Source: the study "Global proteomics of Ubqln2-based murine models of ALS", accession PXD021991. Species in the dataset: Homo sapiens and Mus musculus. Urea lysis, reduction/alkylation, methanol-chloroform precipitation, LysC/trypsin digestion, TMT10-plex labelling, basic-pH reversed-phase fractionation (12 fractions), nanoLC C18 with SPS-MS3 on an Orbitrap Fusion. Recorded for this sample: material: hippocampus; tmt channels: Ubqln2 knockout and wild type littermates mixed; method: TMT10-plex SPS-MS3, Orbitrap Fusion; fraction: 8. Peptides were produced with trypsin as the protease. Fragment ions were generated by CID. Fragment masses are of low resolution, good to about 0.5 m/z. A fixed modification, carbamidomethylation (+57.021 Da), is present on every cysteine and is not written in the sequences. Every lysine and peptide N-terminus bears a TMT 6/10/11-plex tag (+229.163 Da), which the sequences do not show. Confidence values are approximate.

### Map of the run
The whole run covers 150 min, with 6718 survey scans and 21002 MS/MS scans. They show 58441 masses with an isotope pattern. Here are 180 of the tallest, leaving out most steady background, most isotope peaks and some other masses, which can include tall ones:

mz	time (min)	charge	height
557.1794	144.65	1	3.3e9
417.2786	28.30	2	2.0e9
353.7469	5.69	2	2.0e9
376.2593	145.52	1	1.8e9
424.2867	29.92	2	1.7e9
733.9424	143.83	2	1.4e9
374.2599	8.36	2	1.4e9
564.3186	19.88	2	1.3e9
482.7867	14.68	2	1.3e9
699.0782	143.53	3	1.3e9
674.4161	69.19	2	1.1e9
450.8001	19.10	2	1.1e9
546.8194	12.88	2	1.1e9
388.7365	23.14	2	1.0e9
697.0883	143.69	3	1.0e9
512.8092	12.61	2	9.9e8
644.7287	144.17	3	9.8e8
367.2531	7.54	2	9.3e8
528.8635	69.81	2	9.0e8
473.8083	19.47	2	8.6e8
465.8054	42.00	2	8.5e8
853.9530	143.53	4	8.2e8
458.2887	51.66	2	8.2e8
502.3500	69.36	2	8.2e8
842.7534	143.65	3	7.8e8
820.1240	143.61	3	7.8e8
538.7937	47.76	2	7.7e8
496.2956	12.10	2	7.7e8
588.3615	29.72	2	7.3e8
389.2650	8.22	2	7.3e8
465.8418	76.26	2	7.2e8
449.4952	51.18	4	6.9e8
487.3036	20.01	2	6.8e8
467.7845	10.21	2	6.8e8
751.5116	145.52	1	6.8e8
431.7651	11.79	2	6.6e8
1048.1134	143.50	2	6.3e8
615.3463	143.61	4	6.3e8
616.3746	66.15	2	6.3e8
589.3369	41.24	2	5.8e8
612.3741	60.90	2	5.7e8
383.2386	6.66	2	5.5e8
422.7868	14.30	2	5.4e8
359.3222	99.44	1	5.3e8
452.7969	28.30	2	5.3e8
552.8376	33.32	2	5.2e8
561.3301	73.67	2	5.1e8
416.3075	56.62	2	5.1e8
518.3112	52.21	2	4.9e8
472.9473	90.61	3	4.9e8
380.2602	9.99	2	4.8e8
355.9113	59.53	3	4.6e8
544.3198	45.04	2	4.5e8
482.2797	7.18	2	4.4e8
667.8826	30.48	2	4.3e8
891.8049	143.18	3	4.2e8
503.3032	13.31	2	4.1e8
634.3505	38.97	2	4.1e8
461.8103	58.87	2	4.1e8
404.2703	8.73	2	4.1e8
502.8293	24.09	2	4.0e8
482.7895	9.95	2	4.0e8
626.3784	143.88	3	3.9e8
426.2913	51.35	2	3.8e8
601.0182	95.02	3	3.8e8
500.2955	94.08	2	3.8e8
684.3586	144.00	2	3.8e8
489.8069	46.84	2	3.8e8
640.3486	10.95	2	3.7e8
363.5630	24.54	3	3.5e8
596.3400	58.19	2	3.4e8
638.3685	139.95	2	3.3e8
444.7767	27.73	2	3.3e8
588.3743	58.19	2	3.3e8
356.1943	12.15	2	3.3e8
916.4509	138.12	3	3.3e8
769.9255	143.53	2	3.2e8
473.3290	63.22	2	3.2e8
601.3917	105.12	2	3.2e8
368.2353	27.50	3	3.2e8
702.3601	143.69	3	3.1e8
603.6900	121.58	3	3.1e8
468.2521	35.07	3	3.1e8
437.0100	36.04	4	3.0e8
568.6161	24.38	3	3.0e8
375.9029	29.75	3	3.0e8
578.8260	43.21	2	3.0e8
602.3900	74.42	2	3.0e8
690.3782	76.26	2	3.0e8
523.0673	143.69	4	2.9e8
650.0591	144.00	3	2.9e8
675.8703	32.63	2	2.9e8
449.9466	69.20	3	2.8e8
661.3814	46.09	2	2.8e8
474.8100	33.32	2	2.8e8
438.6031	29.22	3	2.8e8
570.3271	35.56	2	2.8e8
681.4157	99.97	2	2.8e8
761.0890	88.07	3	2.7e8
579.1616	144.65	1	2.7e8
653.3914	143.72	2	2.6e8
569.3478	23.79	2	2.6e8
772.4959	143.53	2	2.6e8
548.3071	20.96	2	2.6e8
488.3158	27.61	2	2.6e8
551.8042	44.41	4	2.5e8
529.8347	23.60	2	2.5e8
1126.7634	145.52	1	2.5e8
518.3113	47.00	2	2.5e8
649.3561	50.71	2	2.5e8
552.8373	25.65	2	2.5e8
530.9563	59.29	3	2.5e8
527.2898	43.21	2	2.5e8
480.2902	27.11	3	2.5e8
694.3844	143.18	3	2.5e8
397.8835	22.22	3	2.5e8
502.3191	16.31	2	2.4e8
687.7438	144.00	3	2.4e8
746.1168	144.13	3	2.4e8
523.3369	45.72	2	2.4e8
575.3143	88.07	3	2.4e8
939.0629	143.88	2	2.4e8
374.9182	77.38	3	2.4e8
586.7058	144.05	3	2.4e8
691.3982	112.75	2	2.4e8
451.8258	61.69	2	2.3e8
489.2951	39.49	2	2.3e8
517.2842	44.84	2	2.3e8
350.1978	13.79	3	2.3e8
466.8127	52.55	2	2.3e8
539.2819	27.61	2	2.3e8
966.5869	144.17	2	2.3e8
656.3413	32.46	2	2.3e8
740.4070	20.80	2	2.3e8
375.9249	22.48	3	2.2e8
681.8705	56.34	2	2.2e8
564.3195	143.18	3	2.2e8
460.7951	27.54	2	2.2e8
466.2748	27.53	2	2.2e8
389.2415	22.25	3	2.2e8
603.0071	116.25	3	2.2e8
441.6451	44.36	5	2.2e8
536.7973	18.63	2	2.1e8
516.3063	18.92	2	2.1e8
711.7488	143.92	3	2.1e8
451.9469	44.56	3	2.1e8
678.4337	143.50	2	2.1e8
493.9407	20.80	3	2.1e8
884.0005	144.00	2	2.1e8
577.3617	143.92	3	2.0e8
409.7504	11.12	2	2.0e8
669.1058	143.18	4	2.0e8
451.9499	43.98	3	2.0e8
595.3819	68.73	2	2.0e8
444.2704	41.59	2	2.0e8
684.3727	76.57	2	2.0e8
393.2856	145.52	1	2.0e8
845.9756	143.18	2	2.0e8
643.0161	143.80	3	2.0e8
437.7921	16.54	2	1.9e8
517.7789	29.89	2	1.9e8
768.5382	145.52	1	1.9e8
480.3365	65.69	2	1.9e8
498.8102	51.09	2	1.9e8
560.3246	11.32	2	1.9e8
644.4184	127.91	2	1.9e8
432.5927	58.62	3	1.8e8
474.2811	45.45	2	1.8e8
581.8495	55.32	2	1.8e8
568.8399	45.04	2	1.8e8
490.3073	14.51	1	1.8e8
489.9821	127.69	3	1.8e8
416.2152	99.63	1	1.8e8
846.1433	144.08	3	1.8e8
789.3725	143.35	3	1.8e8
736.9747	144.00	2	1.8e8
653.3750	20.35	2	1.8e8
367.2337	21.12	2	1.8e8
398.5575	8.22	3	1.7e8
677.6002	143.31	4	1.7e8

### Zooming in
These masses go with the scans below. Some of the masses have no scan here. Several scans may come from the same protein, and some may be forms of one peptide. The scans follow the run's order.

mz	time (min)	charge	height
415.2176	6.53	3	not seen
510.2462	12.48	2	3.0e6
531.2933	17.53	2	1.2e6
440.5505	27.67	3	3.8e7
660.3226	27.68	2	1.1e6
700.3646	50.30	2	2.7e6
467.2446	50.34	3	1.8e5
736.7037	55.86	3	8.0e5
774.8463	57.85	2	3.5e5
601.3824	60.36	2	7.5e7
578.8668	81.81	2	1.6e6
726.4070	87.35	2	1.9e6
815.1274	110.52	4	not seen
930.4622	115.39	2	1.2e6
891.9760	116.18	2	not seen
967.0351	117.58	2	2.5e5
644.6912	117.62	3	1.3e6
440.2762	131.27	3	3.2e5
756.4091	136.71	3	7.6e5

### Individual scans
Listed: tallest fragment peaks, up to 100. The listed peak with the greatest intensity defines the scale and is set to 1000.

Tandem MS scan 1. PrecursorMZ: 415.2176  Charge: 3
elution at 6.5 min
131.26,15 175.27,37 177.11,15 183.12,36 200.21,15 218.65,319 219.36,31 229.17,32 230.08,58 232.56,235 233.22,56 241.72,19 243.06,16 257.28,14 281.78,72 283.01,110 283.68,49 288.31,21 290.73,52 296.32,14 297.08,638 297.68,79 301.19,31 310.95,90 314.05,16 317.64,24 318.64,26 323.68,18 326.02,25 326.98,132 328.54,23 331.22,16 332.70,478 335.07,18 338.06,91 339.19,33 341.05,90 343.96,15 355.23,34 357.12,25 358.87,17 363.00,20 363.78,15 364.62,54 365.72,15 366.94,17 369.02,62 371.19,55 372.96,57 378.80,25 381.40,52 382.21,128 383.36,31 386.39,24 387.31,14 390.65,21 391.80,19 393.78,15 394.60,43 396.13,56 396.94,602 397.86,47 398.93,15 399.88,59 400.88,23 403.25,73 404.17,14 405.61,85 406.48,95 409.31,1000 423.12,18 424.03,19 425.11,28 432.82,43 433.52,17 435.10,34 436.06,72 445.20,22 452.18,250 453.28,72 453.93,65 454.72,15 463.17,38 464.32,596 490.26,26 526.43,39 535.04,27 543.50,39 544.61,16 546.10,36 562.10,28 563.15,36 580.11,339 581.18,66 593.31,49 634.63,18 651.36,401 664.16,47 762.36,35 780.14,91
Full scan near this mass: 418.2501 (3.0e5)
Annotated peaks: 338.06 is y2 | 452.18 is y3 | 580.11 is y4 | 651.36 is y5 | 780.14 is y6 | 326.98 is b1 | 464.32 is b2 | 232.56 is b2^2 | 593.31 is b3 | 297.08 is b3^2 | 664.16 is b4 | 332.70 is b4^2 | 396.94 is b5^2 | 409.31 is prec-18^3 | 453.28 is y3 iso1 | 581.18 is y4 iso1
Proposed peptide: PHEAQNYR, confident
Protein: Transmembrane protein 163 (Tmem163, Q8C996)

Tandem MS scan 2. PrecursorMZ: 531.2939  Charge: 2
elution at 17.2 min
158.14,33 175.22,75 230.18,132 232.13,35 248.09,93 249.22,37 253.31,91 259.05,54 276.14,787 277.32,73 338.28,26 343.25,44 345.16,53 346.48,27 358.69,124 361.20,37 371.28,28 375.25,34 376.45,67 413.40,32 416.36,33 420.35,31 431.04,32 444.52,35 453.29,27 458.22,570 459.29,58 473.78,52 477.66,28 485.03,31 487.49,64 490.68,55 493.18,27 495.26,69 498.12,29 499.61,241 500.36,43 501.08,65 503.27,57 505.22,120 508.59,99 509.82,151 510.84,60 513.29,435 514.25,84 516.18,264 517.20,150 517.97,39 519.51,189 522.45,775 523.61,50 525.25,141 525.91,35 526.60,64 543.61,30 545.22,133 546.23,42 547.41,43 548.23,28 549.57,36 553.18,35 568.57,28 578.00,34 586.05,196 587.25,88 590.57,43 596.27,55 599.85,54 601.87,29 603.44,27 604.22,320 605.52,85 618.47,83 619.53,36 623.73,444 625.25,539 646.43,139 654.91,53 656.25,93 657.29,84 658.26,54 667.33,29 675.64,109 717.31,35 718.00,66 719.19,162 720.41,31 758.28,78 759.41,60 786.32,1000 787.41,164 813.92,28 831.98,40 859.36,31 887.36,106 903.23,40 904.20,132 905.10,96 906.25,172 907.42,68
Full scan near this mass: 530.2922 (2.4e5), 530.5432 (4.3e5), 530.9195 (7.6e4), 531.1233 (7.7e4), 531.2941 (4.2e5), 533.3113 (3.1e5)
Annotated peaks: 276.14 is y2 | 604.22 is y5 | 719.19 is y6 | 343.25 is b1 | 458.22 is b2 | 786.32 is b5 | 887.36 is b6 | 259.05 is y2-17 | 522.45 is prec-18^2 | 459.29 is b2 iso1 | 787.41 is b5 iso1
Proposed peptide: LDQAETR, probable
Protein: Dedicator of cytokinesis protein 10 (Dock10, Q8BZN6)

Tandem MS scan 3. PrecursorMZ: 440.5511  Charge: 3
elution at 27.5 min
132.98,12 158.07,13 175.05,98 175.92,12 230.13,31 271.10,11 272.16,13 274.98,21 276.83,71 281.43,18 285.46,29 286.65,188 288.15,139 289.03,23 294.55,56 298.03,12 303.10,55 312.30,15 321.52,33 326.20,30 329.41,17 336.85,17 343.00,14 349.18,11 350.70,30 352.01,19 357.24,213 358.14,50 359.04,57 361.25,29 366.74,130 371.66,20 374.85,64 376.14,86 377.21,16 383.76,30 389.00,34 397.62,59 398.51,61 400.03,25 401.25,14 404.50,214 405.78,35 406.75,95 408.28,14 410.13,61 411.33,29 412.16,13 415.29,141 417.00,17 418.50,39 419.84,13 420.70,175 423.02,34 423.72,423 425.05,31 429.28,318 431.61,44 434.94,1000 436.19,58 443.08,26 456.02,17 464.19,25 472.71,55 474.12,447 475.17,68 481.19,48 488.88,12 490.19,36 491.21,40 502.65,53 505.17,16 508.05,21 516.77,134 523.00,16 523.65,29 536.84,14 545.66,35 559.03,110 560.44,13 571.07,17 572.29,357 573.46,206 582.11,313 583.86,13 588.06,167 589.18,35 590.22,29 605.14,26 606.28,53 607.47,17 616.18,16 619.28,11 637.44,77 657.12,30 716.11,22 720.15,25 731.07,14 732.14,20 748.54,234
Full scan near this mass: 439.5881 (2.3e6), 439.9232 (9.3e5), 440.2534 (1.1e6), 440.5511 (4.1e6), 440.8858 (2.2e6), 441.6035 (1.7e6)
Annotated peaks: 175.05 is y1 | 288.15 is y2 | 572.29 is y4 | 286.65 is y4^2 | 366.74 is y5^2 | 423.72 is y6^2 | 359.04 is b1 | 474.12 is b2 | 588.06 is b3 | 516.77 is b6^2 | 475.17 is b2 iso1 | 589.18 is b3 iso1
Proposed peptide: EDNCHFLR, confident
Protein: Rap guanine nucleotide exchange factor 4 (Rapgef4, Q9EQZ6) (or a close relative)

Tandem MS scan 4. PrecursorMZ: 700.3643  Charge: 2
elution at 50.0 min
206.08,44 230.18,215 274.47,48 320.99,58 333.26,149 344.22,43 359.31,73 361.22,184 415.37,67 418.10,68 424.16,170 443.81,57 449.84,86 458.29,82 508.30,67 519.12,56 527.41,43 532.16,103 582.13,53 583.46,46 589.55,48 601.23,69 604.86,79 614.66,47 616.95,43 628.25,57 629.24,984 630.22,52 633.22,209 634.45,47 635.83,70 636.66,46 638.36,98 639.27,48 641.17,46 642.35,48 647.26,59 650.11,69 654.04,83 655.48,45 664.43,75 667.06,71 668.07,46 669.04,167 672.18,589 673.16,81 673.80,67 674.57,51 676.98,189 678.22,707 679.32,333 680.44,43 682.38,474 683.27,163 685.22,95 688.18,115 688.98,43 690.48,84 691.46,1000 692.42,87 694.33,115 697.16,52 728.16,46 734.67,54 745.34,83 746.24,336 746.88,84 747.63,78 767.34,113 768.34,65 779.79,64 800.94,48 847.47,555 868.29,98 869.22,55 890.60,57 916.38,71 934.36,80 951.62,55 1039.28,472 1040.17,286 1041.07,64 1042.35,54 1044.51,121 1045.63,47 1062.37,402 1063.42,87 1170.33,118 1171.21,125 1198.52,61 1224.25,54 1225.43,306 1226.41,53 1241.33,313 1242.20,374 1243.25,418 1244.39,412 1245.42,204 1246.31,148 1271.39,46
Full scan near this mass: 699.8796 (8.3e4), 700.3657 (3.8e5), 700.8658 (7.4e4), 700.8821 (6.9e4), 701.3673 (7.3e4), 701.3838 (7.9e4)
Annotated peaks: 654.04 is y5 | 767.34 is y6 | 868.29 is y7 | 1039.28 is y9 | 361.22 is b1 | 418.10 is b2 | 532.16 is b3 | 633.22 is b4 | 746.24 is b5 | 934.36 is b7 | 1062.37 is b8 | 1225.43 is b9 | 320.99 is y2-17 | 728.16 is b5-18 | 916.38 is b7-18 | 691.46 is prec-18^2 | 768.34 is y6 iso1 | 869.22 is y7 iso1 | 1040.17 is y9 iso1 | 1063.42 is b8 iso1 | 1226.41 is b9 iso1
Proposed peptide: MGNTLTSQYR, confident
Protein: Embigin (Emb, P21995)

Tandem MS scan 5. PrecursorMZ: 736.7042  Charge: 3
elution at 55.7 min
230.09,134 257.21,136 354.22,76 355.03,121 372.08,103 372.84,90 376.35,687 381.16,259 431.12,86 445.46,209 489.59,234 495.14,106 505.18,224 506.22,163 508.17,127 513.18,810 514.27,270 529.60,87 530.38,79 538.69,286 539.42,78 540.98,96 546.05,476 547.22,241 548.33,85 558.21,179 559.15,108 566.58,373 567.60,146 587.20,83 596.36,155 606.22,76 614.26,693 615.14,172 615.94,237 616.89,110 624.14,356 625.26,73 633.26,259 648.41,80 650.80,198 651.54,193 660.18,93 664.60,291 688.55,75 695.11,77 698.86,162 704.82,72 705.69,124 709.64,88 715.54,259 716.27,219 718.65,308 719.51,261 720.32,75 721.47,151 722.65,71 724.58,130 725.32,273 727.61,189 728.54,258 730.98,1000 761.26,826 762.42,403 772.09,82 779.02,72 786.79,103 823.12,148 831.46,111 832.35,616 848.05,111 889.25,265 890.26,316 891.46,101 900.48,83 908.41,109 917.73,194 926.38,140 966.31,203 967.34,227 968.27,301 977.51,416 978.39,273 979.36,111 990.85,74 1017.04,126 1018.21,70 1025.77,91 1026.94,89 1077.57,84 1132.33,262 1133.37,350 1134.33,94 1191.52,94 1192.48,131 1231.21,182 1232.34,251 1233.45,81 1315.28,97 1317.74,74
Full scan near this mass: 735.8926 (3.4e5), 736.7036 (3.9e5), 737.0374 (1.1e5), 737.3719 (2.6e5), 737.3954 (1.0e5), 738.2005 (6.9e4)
Annotated peaks: 376.35 is y1 | 513.18 is y2 | 257.21 is y2^2 | 614.26 is y3 | 890.26 is y5 | 977.51 is y6 | 538.69 is y7^2 | 1191.52 is y8 | 596.36 is y8^2 | 832.35 is y12^2 | 431.12 is b2 | 546.05 is b3 | 633.26 is b4 | 1132.33 is b8 | 566.58 is b8^2 | 495.14 is y2-18 | 381.16 is y4^2 or b5^2 | 660.18 is y9^2 or b10^2 | 724.58 is y10^2 or b11^2 | 761.26 is y4 or b5 | 889.25 is b6 or y13^2 | 730.98 is prec-18^3 | 514.27 is y2 iso1 | 978.39 is y6 iso1
Proposed peptide: SNDSQQQDVSEFTHK, confident
Protein: Ubiquitin carboxyl-terminal hydrolase 25 (Usp25, P57080)

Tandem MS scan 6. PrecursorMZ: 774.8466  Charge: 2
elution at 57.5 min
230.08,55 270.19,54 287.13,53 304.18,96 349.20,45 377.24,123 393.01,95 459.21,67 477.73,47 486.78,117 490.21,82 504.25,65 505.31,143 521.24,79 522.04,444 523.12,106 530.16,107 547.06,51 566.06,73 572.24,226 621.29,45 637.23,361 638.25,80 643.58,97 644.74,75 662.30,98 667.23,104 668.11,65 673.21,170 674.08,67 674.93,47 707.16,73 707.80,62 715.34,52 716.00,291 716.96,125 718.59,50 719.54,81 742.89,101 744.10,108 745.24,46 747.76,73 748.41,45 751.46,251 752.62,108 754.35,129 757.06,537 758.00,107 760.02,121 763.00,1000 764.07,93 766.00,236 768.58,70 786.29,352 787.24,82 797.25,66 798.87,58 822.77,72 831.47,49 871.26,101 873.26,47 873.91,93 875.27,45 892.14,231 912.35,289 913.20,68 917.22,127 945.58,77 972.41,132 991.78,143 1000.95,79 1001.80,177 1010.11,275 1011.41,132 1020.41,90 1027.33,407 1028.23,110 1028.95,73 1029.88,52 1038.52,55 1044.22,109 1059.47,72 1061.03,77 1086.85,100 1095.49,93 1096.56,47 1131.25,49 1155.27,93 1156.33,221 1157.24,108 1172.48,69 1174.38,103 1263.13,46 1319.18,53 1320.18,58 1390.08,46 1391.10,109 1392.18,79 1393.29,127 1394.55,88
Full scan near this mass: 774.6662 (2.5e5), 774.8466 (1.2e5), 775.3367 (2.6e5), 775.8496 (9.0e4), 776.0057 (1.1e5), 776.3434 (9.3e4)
Annotated peaks: 393.01 is y3 | 522.04 is y4 | 637.23 is y5 | 1044.22 is y8 | 1172.48 is y9 | 377.24 is b1 | 505.31 is b2 | 797.25 is b4 | 912.35 is b5 | 1027.33 is b6 | 1156.33 is b7 | 504.25 is y4-18 | 1155.27 is y9-17 | 349.20 is a1 | 766.00 is prec-18^2 | 523.12 is y4 iso1 | 638.25 is y5 iso1 | 913.20 is b5 iso1 | 1028.23 is b6 iso1 | 1157.24 is b7 iso1
Proposed peptide: FQYEDDEMSR, confident
Protein: Telomere length regulation protein TEL2 homolog (Telo2, Q9DC40)

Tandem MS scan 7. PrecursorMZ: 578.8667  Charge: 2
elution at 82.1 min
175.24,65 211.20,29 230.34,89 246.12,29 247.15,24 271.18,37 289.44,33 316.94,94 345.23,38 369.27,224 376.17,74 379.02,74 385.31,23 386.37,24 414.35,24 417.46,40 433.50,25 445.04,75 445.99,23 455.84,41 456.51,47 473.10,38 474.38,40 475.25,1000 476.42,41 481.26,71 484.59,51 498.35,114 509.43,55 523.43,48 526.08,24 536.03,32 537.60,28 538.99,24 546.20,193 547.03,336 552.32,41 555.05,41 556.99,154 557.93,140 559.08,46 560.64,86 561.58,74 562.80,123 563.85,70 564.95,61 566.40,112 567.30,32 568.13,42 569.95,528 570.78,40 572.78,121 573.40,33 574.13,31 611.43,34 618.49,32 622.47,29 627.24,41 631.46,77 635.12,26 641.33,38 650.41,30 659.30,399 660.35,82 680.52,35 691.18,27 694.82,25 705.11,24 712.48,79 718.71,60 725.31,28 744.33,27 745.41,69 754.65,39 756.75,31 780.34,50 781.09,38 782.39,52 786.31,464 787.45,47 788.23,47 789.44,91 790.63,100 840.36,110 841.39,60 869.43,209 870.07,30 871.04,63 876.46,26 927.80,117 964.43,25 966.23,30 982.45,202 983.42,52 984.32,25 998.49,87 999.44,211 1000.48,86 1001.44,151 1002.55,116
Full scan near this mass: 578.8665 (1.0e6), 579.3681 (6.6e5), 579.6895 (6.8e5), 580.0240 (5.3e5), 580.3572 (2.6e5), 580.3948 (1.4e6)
Annotated peaks: 498.35 is y4 | 611.43 is y5 | 840.36 is y7 | 316.94 is b1 | 445.04 is b2 | 546.20 is b3 | 659.30 is b4 | 869.43 is b6 | 982.45 is b7 | 481.26 is y4-17 | 641.33 is b4-18 | 964.43 is b7-18 | 569.95 is prec-18^2 | 445.99 is b2 iso1 | 660.35 is b4 iso1 | 841.39 is y7 iso1 | 983.42 is b7 iso1
Proposed peptide: SQTLPIIR, confident
Protein: Dedicator of cytokinesis protein 10 (Dock10, Q8BZN6)

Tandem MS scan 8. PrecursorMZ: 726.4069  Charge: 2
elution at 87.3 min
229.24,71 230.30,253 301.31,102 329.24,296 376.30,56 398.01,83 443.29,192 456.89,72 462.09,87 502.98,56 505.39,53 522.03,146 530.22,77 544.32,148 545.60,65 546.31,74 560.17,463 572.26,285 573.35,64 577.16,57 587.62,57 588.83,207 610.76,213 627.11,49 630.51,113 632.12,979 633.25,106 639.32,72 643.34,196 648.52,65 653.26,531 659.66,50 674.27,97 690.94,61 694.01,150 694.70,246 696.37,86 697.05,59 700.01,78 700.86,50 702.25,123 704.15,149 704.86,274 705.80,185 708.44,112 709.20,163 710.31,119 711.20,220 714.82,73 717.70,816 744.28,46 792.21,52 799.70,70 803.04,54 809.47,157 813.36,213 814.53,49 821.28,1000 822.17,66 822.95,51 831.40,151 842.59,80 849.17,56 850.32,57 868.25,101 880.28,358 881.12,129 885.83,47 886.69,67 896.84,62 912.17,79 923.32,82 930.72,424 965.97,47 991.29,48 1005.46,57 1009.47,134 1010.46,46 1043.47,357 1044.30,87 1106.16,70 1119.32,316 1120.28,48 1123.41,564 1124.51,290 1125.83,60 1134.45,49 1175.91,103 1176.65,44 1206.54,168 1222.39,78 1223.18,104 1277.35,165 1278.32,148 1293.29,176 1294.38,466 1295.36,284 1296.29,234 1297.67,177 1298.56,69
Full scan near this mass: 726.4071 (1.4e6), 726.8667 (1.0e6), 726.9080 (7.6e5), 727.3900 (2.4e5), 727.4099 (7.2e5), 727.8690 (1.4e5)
Annotated peaks: 522.03 is y4 | 708.44 is y6 | 809.47 is y7 | 880.28 is y8 | 1009.47 is y9 | 1123.41 is y10 | 329.24 is b1 | 443.29 is b2 | 572.26 is b3 | 643.34 is b4 | 744.28 is b5 | 831.40 is b6 | 930.72 is b7 | 1043.47 is b8 | 1206.54 is b9 | 813.36 is b6-18 | 301.31 is a1 | 544.32 is a3 | 717.70 is prec-18^2 | 573.35 is b3 iso1 | 814.53 is b6-18 iso1 | 881.12 is y8 iso1 | 1010.46 is y9 iso1 | 1044.30 is b8 iso1 | 1124.51 is y10 iso1
Proposed peptide: VNEATSVLYAR, confident
Protein: Zinc finger ZZ-type and EF-hand domain-containing protein 1 (Zzef1, Q5SSH7)

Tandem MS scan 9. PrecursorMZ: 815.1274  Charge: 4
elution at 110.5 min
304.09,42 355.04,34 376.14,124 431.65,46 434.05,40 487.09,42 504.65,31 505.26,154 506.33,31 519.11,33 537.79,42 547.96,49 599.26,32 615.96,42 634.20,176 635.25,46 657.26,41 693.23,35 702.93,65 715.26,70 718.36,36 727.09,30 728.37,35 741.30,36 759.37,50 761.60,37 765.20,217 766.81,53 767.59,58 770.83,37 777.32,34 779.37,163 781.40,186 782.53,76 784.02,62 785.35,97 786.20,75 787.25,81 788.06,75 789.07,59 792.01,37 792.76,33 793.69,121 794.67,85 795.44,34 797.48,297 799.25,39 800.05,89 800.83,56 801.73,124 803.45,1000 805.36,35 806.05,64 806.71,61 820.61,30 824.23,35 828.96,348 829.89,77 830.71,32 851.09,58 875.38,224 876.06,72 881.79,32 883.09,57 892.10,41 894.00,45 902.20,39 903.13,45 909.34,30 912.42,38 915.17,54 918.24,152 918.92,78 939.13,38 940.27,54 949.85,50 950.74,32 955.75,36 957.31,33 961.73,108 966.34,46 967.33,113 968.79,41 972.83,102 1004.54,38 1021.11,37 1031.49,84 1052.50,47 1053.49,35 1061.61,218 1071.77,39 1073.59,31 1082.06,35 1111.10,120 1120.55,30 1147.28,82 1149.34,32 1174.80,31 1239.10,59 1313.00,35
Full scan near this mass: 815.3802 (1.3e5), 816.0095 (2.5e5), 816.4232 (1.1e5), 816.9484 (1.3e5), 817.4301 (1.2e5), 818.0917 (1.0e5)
Annotated peaks: 376.14 is y1 | 505.26 is y2 | 634.20 is y3 | 781.40 is y4 | 909.34 is y5 | 801.73 is y10^2 | 657.26 is b4 | 967.33 is b6 | 779.37 is b11^2 | 828.96 is b12^2 | 1111.10 is b16^2 | 803.45 is b5-17 | 506.33 is y2 iso1 | 635.25 is y3 iso1 | 782.53 is y4 iso1
Proposed peptide: TTPQYM(+15.99)EGM(+15.99)EQVFEQCQQFEEK, confident
Protein: Protein kinase C and casein kinase substrate in neurons protein 1 (Pacsin1, Q61644)

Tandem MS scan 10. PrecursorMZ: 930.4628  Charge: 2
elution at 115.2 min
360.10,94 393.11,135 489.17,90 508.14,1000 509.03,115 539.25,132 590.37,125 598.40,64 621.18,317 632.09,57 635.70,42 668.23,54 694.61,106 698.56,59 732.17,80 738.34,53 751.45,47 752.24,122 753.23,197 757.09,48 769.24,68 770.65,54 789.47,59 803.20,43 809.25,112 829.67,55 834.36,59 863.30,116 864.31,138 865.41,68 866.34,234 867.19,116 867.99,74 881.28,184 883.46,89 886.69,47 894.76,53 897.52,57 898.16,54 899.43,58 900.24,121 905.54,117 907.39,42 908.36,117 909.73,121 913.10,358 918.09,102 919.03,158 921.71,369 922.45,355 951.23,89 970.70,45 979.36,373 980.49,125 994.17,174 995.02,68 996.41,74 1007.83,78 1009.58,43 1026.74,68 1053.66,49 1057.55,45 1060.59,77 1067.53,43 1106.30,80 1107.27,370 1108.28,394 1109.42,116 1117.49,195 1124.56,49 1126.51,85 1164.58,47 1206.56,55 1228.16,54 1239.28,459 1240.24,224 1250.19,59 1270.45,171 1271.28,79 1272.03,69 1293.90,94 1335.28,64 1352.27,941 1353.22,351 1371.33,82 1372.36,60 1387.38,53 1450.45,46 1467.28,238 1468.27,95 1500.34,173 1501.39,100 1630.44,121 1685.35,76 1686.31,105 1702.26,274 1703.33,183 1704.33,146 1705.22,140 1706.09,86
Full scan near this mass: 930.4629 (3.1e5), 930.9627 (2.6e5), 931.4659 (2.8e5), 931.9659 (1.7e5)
Annotated peaks: 360.10 is y3 | 489.17 is y4 | 753.23 is y6 | 881.28 is y7 | 994.17 is y8 | 1108.28 is y9 | 1239.28 is y10 | 1352.27 is y11 | 1467.28 is y12 | 393.11 is b1 | 508.14 is b2 | 621.18 is b3 | 752.24 is b4 | 866.34 is b5 | 979.36 is b6 | 1107.27 is b7 | 1270.45 is b8 | 1371.33 is b9 | 1500.34 is b10 | 1450.45 is y12-17 | 921.71 is prec-18^2 | 922.45 is prec-17^2 | 509.03 is b2 iso1 | 867.19 is b5 iso1 | 980.49 is b6 iso1 | 995.02 is y8 iso1 | 1109.42 is y9 iso1 | 1240.24 is y10 iso1 | 1271.28 is b8 iso1 | 1353.22 is y11 iso1 | 1372.36 is b9 iso1 | 1468.27 is y12 iso1 | 1501.39 is b10 iso1
Proposed peptide: YDIMNLQYTEANR, confident
Protein: Metabotropic glutamate receptor 1 (Grm1, P97772)

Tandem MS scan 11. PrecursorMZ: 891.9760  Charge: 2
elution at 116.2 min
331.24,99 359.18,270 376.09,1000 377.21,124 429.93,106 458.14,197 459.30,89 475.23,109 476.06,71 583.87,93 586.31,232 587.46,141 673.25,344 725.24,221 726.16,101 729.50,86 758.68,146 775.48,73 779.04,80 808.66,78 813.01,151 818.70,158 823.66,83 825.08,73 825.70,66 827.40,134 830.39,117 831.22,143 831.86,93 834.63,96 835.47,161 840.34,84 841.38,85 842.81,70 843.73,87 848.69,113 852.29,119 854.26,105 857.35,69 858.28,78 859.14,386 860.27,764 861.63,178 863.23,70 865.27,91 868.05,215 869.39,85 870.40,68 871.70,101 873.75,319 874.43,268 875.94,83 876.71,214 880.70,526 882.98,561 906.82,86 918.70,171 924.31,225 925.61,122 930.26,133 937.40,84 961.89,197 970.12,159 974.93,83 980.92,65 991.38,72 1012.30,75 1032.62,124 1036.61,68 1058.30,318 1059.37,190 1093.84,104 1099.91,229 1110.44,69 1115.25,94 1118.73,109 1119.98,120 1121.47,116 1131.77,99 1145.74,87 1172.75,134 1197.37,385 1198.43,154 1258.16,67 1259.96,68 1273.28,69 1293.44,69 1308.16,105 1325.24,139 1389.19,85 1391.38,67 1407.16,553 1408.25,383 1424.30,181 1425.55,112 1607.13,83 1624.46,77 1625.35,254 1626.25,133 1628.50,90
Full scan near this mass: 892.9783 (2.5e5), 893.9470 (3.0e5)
Annotated peaks: 376.09 is y1 | 725.24 is y4 | 924.31 is y6 | 1110.44 is y7 | 1197.37 is y8 | 359.18 is b1 | 458.14 is b2 | 586.31 is b3 | 673.25 is b4 | 859.14 is b5 | 930.26 is b6 | 1058.30 is b7 | 841.38 is b5-18 | 331.24 is a1 | 882.98 is prec-18^2 | 377.21 is y1 iso1 | 726.16 is y4 iso1 | 1059.37 is b7 iso1 | 1198.43 is y8 iso1
Proposed peptide: EVQSWAQSFDK, confident
Protein: Regulator of G-protein signaling 19 (Rgs19, Q9CX84)

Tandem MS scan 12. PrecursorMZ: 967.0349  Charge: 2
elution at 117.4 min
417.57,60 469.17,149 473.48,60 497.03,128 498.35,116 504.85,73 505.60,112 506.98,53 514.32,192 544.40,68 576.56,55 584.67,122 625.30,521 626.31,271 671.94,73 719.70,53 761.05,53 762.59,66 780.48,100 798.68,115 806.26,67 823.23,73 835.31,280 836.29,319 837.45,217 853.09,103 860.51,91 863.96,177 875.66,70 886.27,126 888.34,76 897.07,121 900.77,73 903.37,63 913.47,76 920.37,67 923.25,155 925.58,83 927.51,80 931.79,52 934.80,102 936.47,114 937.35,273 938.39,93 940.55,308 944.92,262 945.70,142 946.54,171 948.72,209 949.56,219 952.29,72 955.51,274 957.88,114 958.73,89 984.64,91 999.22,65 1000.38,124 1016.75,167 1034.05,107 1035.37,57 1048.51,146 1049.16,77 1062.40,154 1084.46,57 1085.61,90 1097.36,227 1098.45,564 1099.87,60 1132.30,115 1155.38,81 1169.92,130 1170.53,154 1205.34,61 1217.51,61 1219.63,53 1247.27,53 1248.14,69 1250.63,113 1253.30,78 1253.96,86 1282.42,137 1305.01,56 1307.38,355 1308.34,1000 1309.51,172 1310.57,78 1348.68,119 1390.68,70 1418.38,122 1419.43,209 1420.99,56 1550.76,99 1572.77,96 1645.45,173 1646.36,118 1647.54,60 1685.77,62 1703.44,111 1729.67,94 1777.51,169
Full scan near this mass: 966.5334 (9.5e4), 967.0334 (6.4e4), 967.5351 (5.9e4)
Annotated peaks: 514.32 is y4 | 1000.38 is y9 | 1097.36 is y10 | 1307.38 is y12 | 823.23 is y15^2 | 625.30 is b4 | 835.31 is b6 | 1250.63 is b10 | 469.17 is a3 | 1390.68 is a12 | 497.03 is b3 or y4-17 | 626.31 is b4 iso1
Proposed peptide: GPLQPLPGTCPAPEIR isolated at M+1, likely
Protein: Plexin-D1 (Plxnd1, Q3UH93), if the peptide is right

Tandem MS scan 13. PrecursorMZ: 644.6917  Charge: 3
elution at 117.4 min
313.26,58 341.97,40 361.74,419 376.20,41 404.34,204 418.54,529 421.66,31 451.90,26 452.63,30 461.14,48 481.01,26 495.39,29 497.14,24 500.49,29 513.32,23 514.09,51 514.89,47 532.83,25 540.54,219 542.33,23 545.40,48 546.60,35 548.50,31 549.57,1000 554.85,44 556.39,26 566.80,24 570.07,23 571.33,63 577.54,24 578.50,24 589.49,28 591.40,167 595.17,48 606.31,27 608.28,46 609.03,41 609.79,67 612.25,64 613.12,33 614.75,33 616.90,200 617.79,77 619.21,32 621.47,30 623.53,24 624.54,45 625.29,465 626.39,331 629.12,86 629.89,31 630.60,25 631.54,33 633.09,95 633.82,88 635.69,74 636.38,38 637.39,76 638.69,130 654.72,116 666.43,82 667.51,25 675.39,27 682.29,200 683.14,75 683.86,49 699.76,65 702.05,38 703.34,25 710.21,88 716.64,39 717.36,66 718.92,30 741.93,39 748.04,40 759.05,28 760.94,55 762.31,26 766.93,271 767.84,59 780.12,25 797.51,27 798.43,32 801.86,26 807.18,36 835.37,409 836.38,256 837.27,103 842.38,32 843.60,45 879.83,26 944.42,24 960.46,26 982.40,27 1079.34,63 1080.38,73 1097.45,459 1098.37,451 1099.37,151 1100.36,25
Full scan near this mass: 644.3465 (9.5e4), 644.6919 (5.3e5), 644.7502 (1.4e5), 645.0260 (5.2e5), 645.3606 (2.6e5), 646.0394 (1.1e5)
Annotated peaks: 682.29 is y6 | 842.38 is y7 | 1097.45 is y10 | 549.57 is y10^2 | 654.72 is y12^2 | 625.29 is b4 | 361.74 is b5^2 | 835.37 is b6 | 710.21 is b12^2 | 616.90 is b10-18^2 | 638.69 is prec-18^3 | 683.14 is y6 iso1 | 836.38 is b6 iso1
Proposed peptide: GPLQPLPGTCPAPEIR, confident
Protein: Plexin-D1 (Plxnd1, Q3UH93)

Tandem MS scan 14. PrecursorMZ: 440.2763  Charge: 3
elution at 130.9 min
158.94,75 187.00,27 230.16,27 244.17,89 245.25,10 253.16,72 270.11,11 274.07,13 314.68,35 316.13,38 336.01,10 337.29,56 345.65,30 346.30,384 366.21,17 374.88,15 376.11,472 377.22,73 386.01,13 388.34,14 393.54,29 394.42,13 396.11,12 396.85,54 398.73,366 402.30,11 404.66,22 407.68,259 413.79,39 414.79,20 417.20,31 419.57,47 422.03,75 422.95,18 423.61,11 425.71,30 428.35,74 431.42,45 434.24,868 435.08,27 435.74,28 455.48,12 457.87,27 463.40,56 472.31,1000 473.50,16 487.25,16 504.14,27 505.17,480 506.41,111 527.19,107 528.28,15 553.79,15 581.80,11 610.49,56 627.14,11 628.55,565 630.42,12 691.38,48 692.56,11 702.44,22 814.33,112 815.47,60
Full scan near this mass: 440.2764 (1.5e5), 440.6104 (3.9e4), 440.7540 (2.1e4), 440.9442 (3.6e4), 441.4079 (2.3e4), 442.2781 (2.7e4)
Annotated peaks: 376.11 is y1 | 505.17 is y2 | 253.16 is y2^2 | 691.38 is y3 | 346.30 is y3^2 | 527.19 is b3 | 314.68 is b4^2 | 814.33 is b5 | 407.68 is b5^2 | 472.31 is b6^2 | 244.17 is y2-18^2 | 398.73 is b5-18^2 | 434.24 is prec-18^3 | 158.94 is imm(W) | 377.22 is y1 iso1 | 528.28 is b3 iso1 | 692.56 is y3 iso1 | 815.47 is b5 iso1
Proposed peptide: LALTWEK, probable
Protein: Rap guanine nucleotide exchange factor 4 (Rapgef4, Q9EQZ6)

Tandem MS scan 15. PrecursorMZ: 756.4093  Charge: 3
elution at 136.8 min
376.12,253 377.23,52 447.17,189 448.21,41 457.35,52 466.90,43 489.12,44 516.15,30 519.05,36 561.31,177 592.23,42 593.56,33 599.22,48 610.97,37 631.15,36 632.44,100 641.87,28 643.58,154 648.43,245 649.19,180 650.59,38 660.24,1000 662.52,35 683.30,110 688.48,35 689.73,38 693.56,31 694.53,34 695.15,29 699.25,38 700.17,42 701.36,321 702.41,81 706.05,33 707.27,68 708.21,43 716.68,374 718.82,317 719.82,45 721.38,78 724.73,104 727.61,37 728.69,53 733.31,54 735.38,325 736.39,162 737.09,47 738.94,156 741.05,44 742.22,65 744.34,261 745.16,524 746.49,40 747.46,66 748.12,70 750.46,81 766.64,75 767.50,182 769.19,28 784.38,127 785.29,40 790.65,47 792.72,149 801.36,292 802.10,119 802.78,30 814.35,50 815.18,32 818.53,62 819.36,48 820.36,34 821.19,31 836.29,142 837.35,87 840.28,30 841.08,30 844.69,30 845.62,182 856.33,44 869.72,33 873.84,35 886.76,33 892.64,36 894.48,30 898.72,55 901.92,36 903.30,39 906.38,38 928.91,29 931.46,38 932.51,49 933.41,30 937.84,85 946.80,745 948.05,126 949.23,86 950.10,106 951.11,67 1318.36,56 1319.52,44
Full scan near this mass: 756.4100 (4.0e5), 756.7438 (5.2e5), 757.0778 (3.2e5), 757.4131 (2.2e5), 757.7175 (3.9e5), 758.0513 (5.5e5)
Annotated peaks: 447.17 is y2 | 561.31 is y3 | 648.43 is y4 | 735.38 is y5 | 836.29 is y6 | 724.73 is y12^2 | 519.05 is b3 | 632.44 is b4 | 733.31 is b5 | 660.24 is b11^2 | 716.68 is b12^2 | 946.80 is b17^2 | 801.36 is b14-18^2 | 376.12 is y1 or a2 | 750.46 is prec-18^3 | 448.21 is y2 iso1 | 736.39 is y5 iso1 | 837.35 is y6 iso1
Proposed peptide: SSDLTSDLGNVLTSSNAK, confident
Protein: Acyl-CoA-binding domain-containing protein 5 (Acbd5, Q5XG73)

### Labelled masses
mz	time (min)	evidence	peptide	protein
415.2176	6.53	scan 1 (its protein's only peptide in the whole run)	PHEAQNYR	Tmem163 (rests on one peptide)
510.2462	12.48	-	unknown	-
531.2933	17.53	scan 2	LDQAETR	Dock10
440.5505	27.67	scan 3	EDNCHFLR	Rapgef4 (or a close relative)
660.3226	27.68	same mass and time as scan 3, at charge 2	EDNCHFLR	Rapgef4 (or a close relative)
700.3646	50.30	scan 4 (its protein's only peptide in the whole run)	MGNTLTSQYR	Emb (rests on one peptide)
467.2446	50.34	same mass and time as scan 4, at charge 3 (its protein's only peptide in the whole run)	MGNTLTSQYR	Emb (rests on one peptide)
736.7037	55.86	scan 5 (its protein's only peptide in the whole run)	SNDSQQQDVSEFTHK	Usp25 (rests on one peptide)
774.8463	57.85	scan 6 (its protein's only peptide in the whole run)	FQYEDDEMSR	Telo2 (rests on one peptide)
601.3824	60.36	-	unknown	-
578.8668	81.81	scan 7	SQTLPIIR	Dock10
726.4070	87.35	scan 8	VNEATSVLYAR	Zzef1
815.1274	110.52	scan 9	TTPQYM(+15.99)EGM(+15.99)EQVFEQCQQFEEK	Pacsin1
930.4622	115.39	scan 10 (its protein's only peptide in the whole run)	YDIMNLQYTEANR	Grm1 (rests on one peptide)
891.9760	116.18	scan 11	EVQSWAQSFDK	Rgs19
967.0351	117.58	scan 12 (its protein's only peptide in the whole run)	GPLQPLPGTCPAPEIR isolated at M+1 (uncertain)	Plxnd1, if the peptide is right (rests on one peptide)
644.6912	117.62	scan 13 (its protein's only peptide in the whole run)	GPLQPLPGTCPAPEIR	Plxnd1 (rests on one peptide)
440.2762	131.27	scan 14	LALTWEK	Rapgef4
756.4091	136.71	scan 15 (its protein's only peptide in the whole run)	SSDLTSDLGNVLTSSNAK	Acbd5 (rests on one peptide)

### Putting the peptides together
- Scans 2 and 7: 2 peptides of Dedicator of cytokinesis protein 10 (Dock10, Q8BZN6). These scans cover residues 1329-1335 and 1438-1445 of its 2187 residues.
- Scans 3 and 14: 2 peptides of Rap guanine nucleotide exchange factor 4 (Rapgef4, Q9EQZ6). These scans cover residues 440-447 and 878-884 of its 1011 residues. 1 of the peptides could also come from a close relative.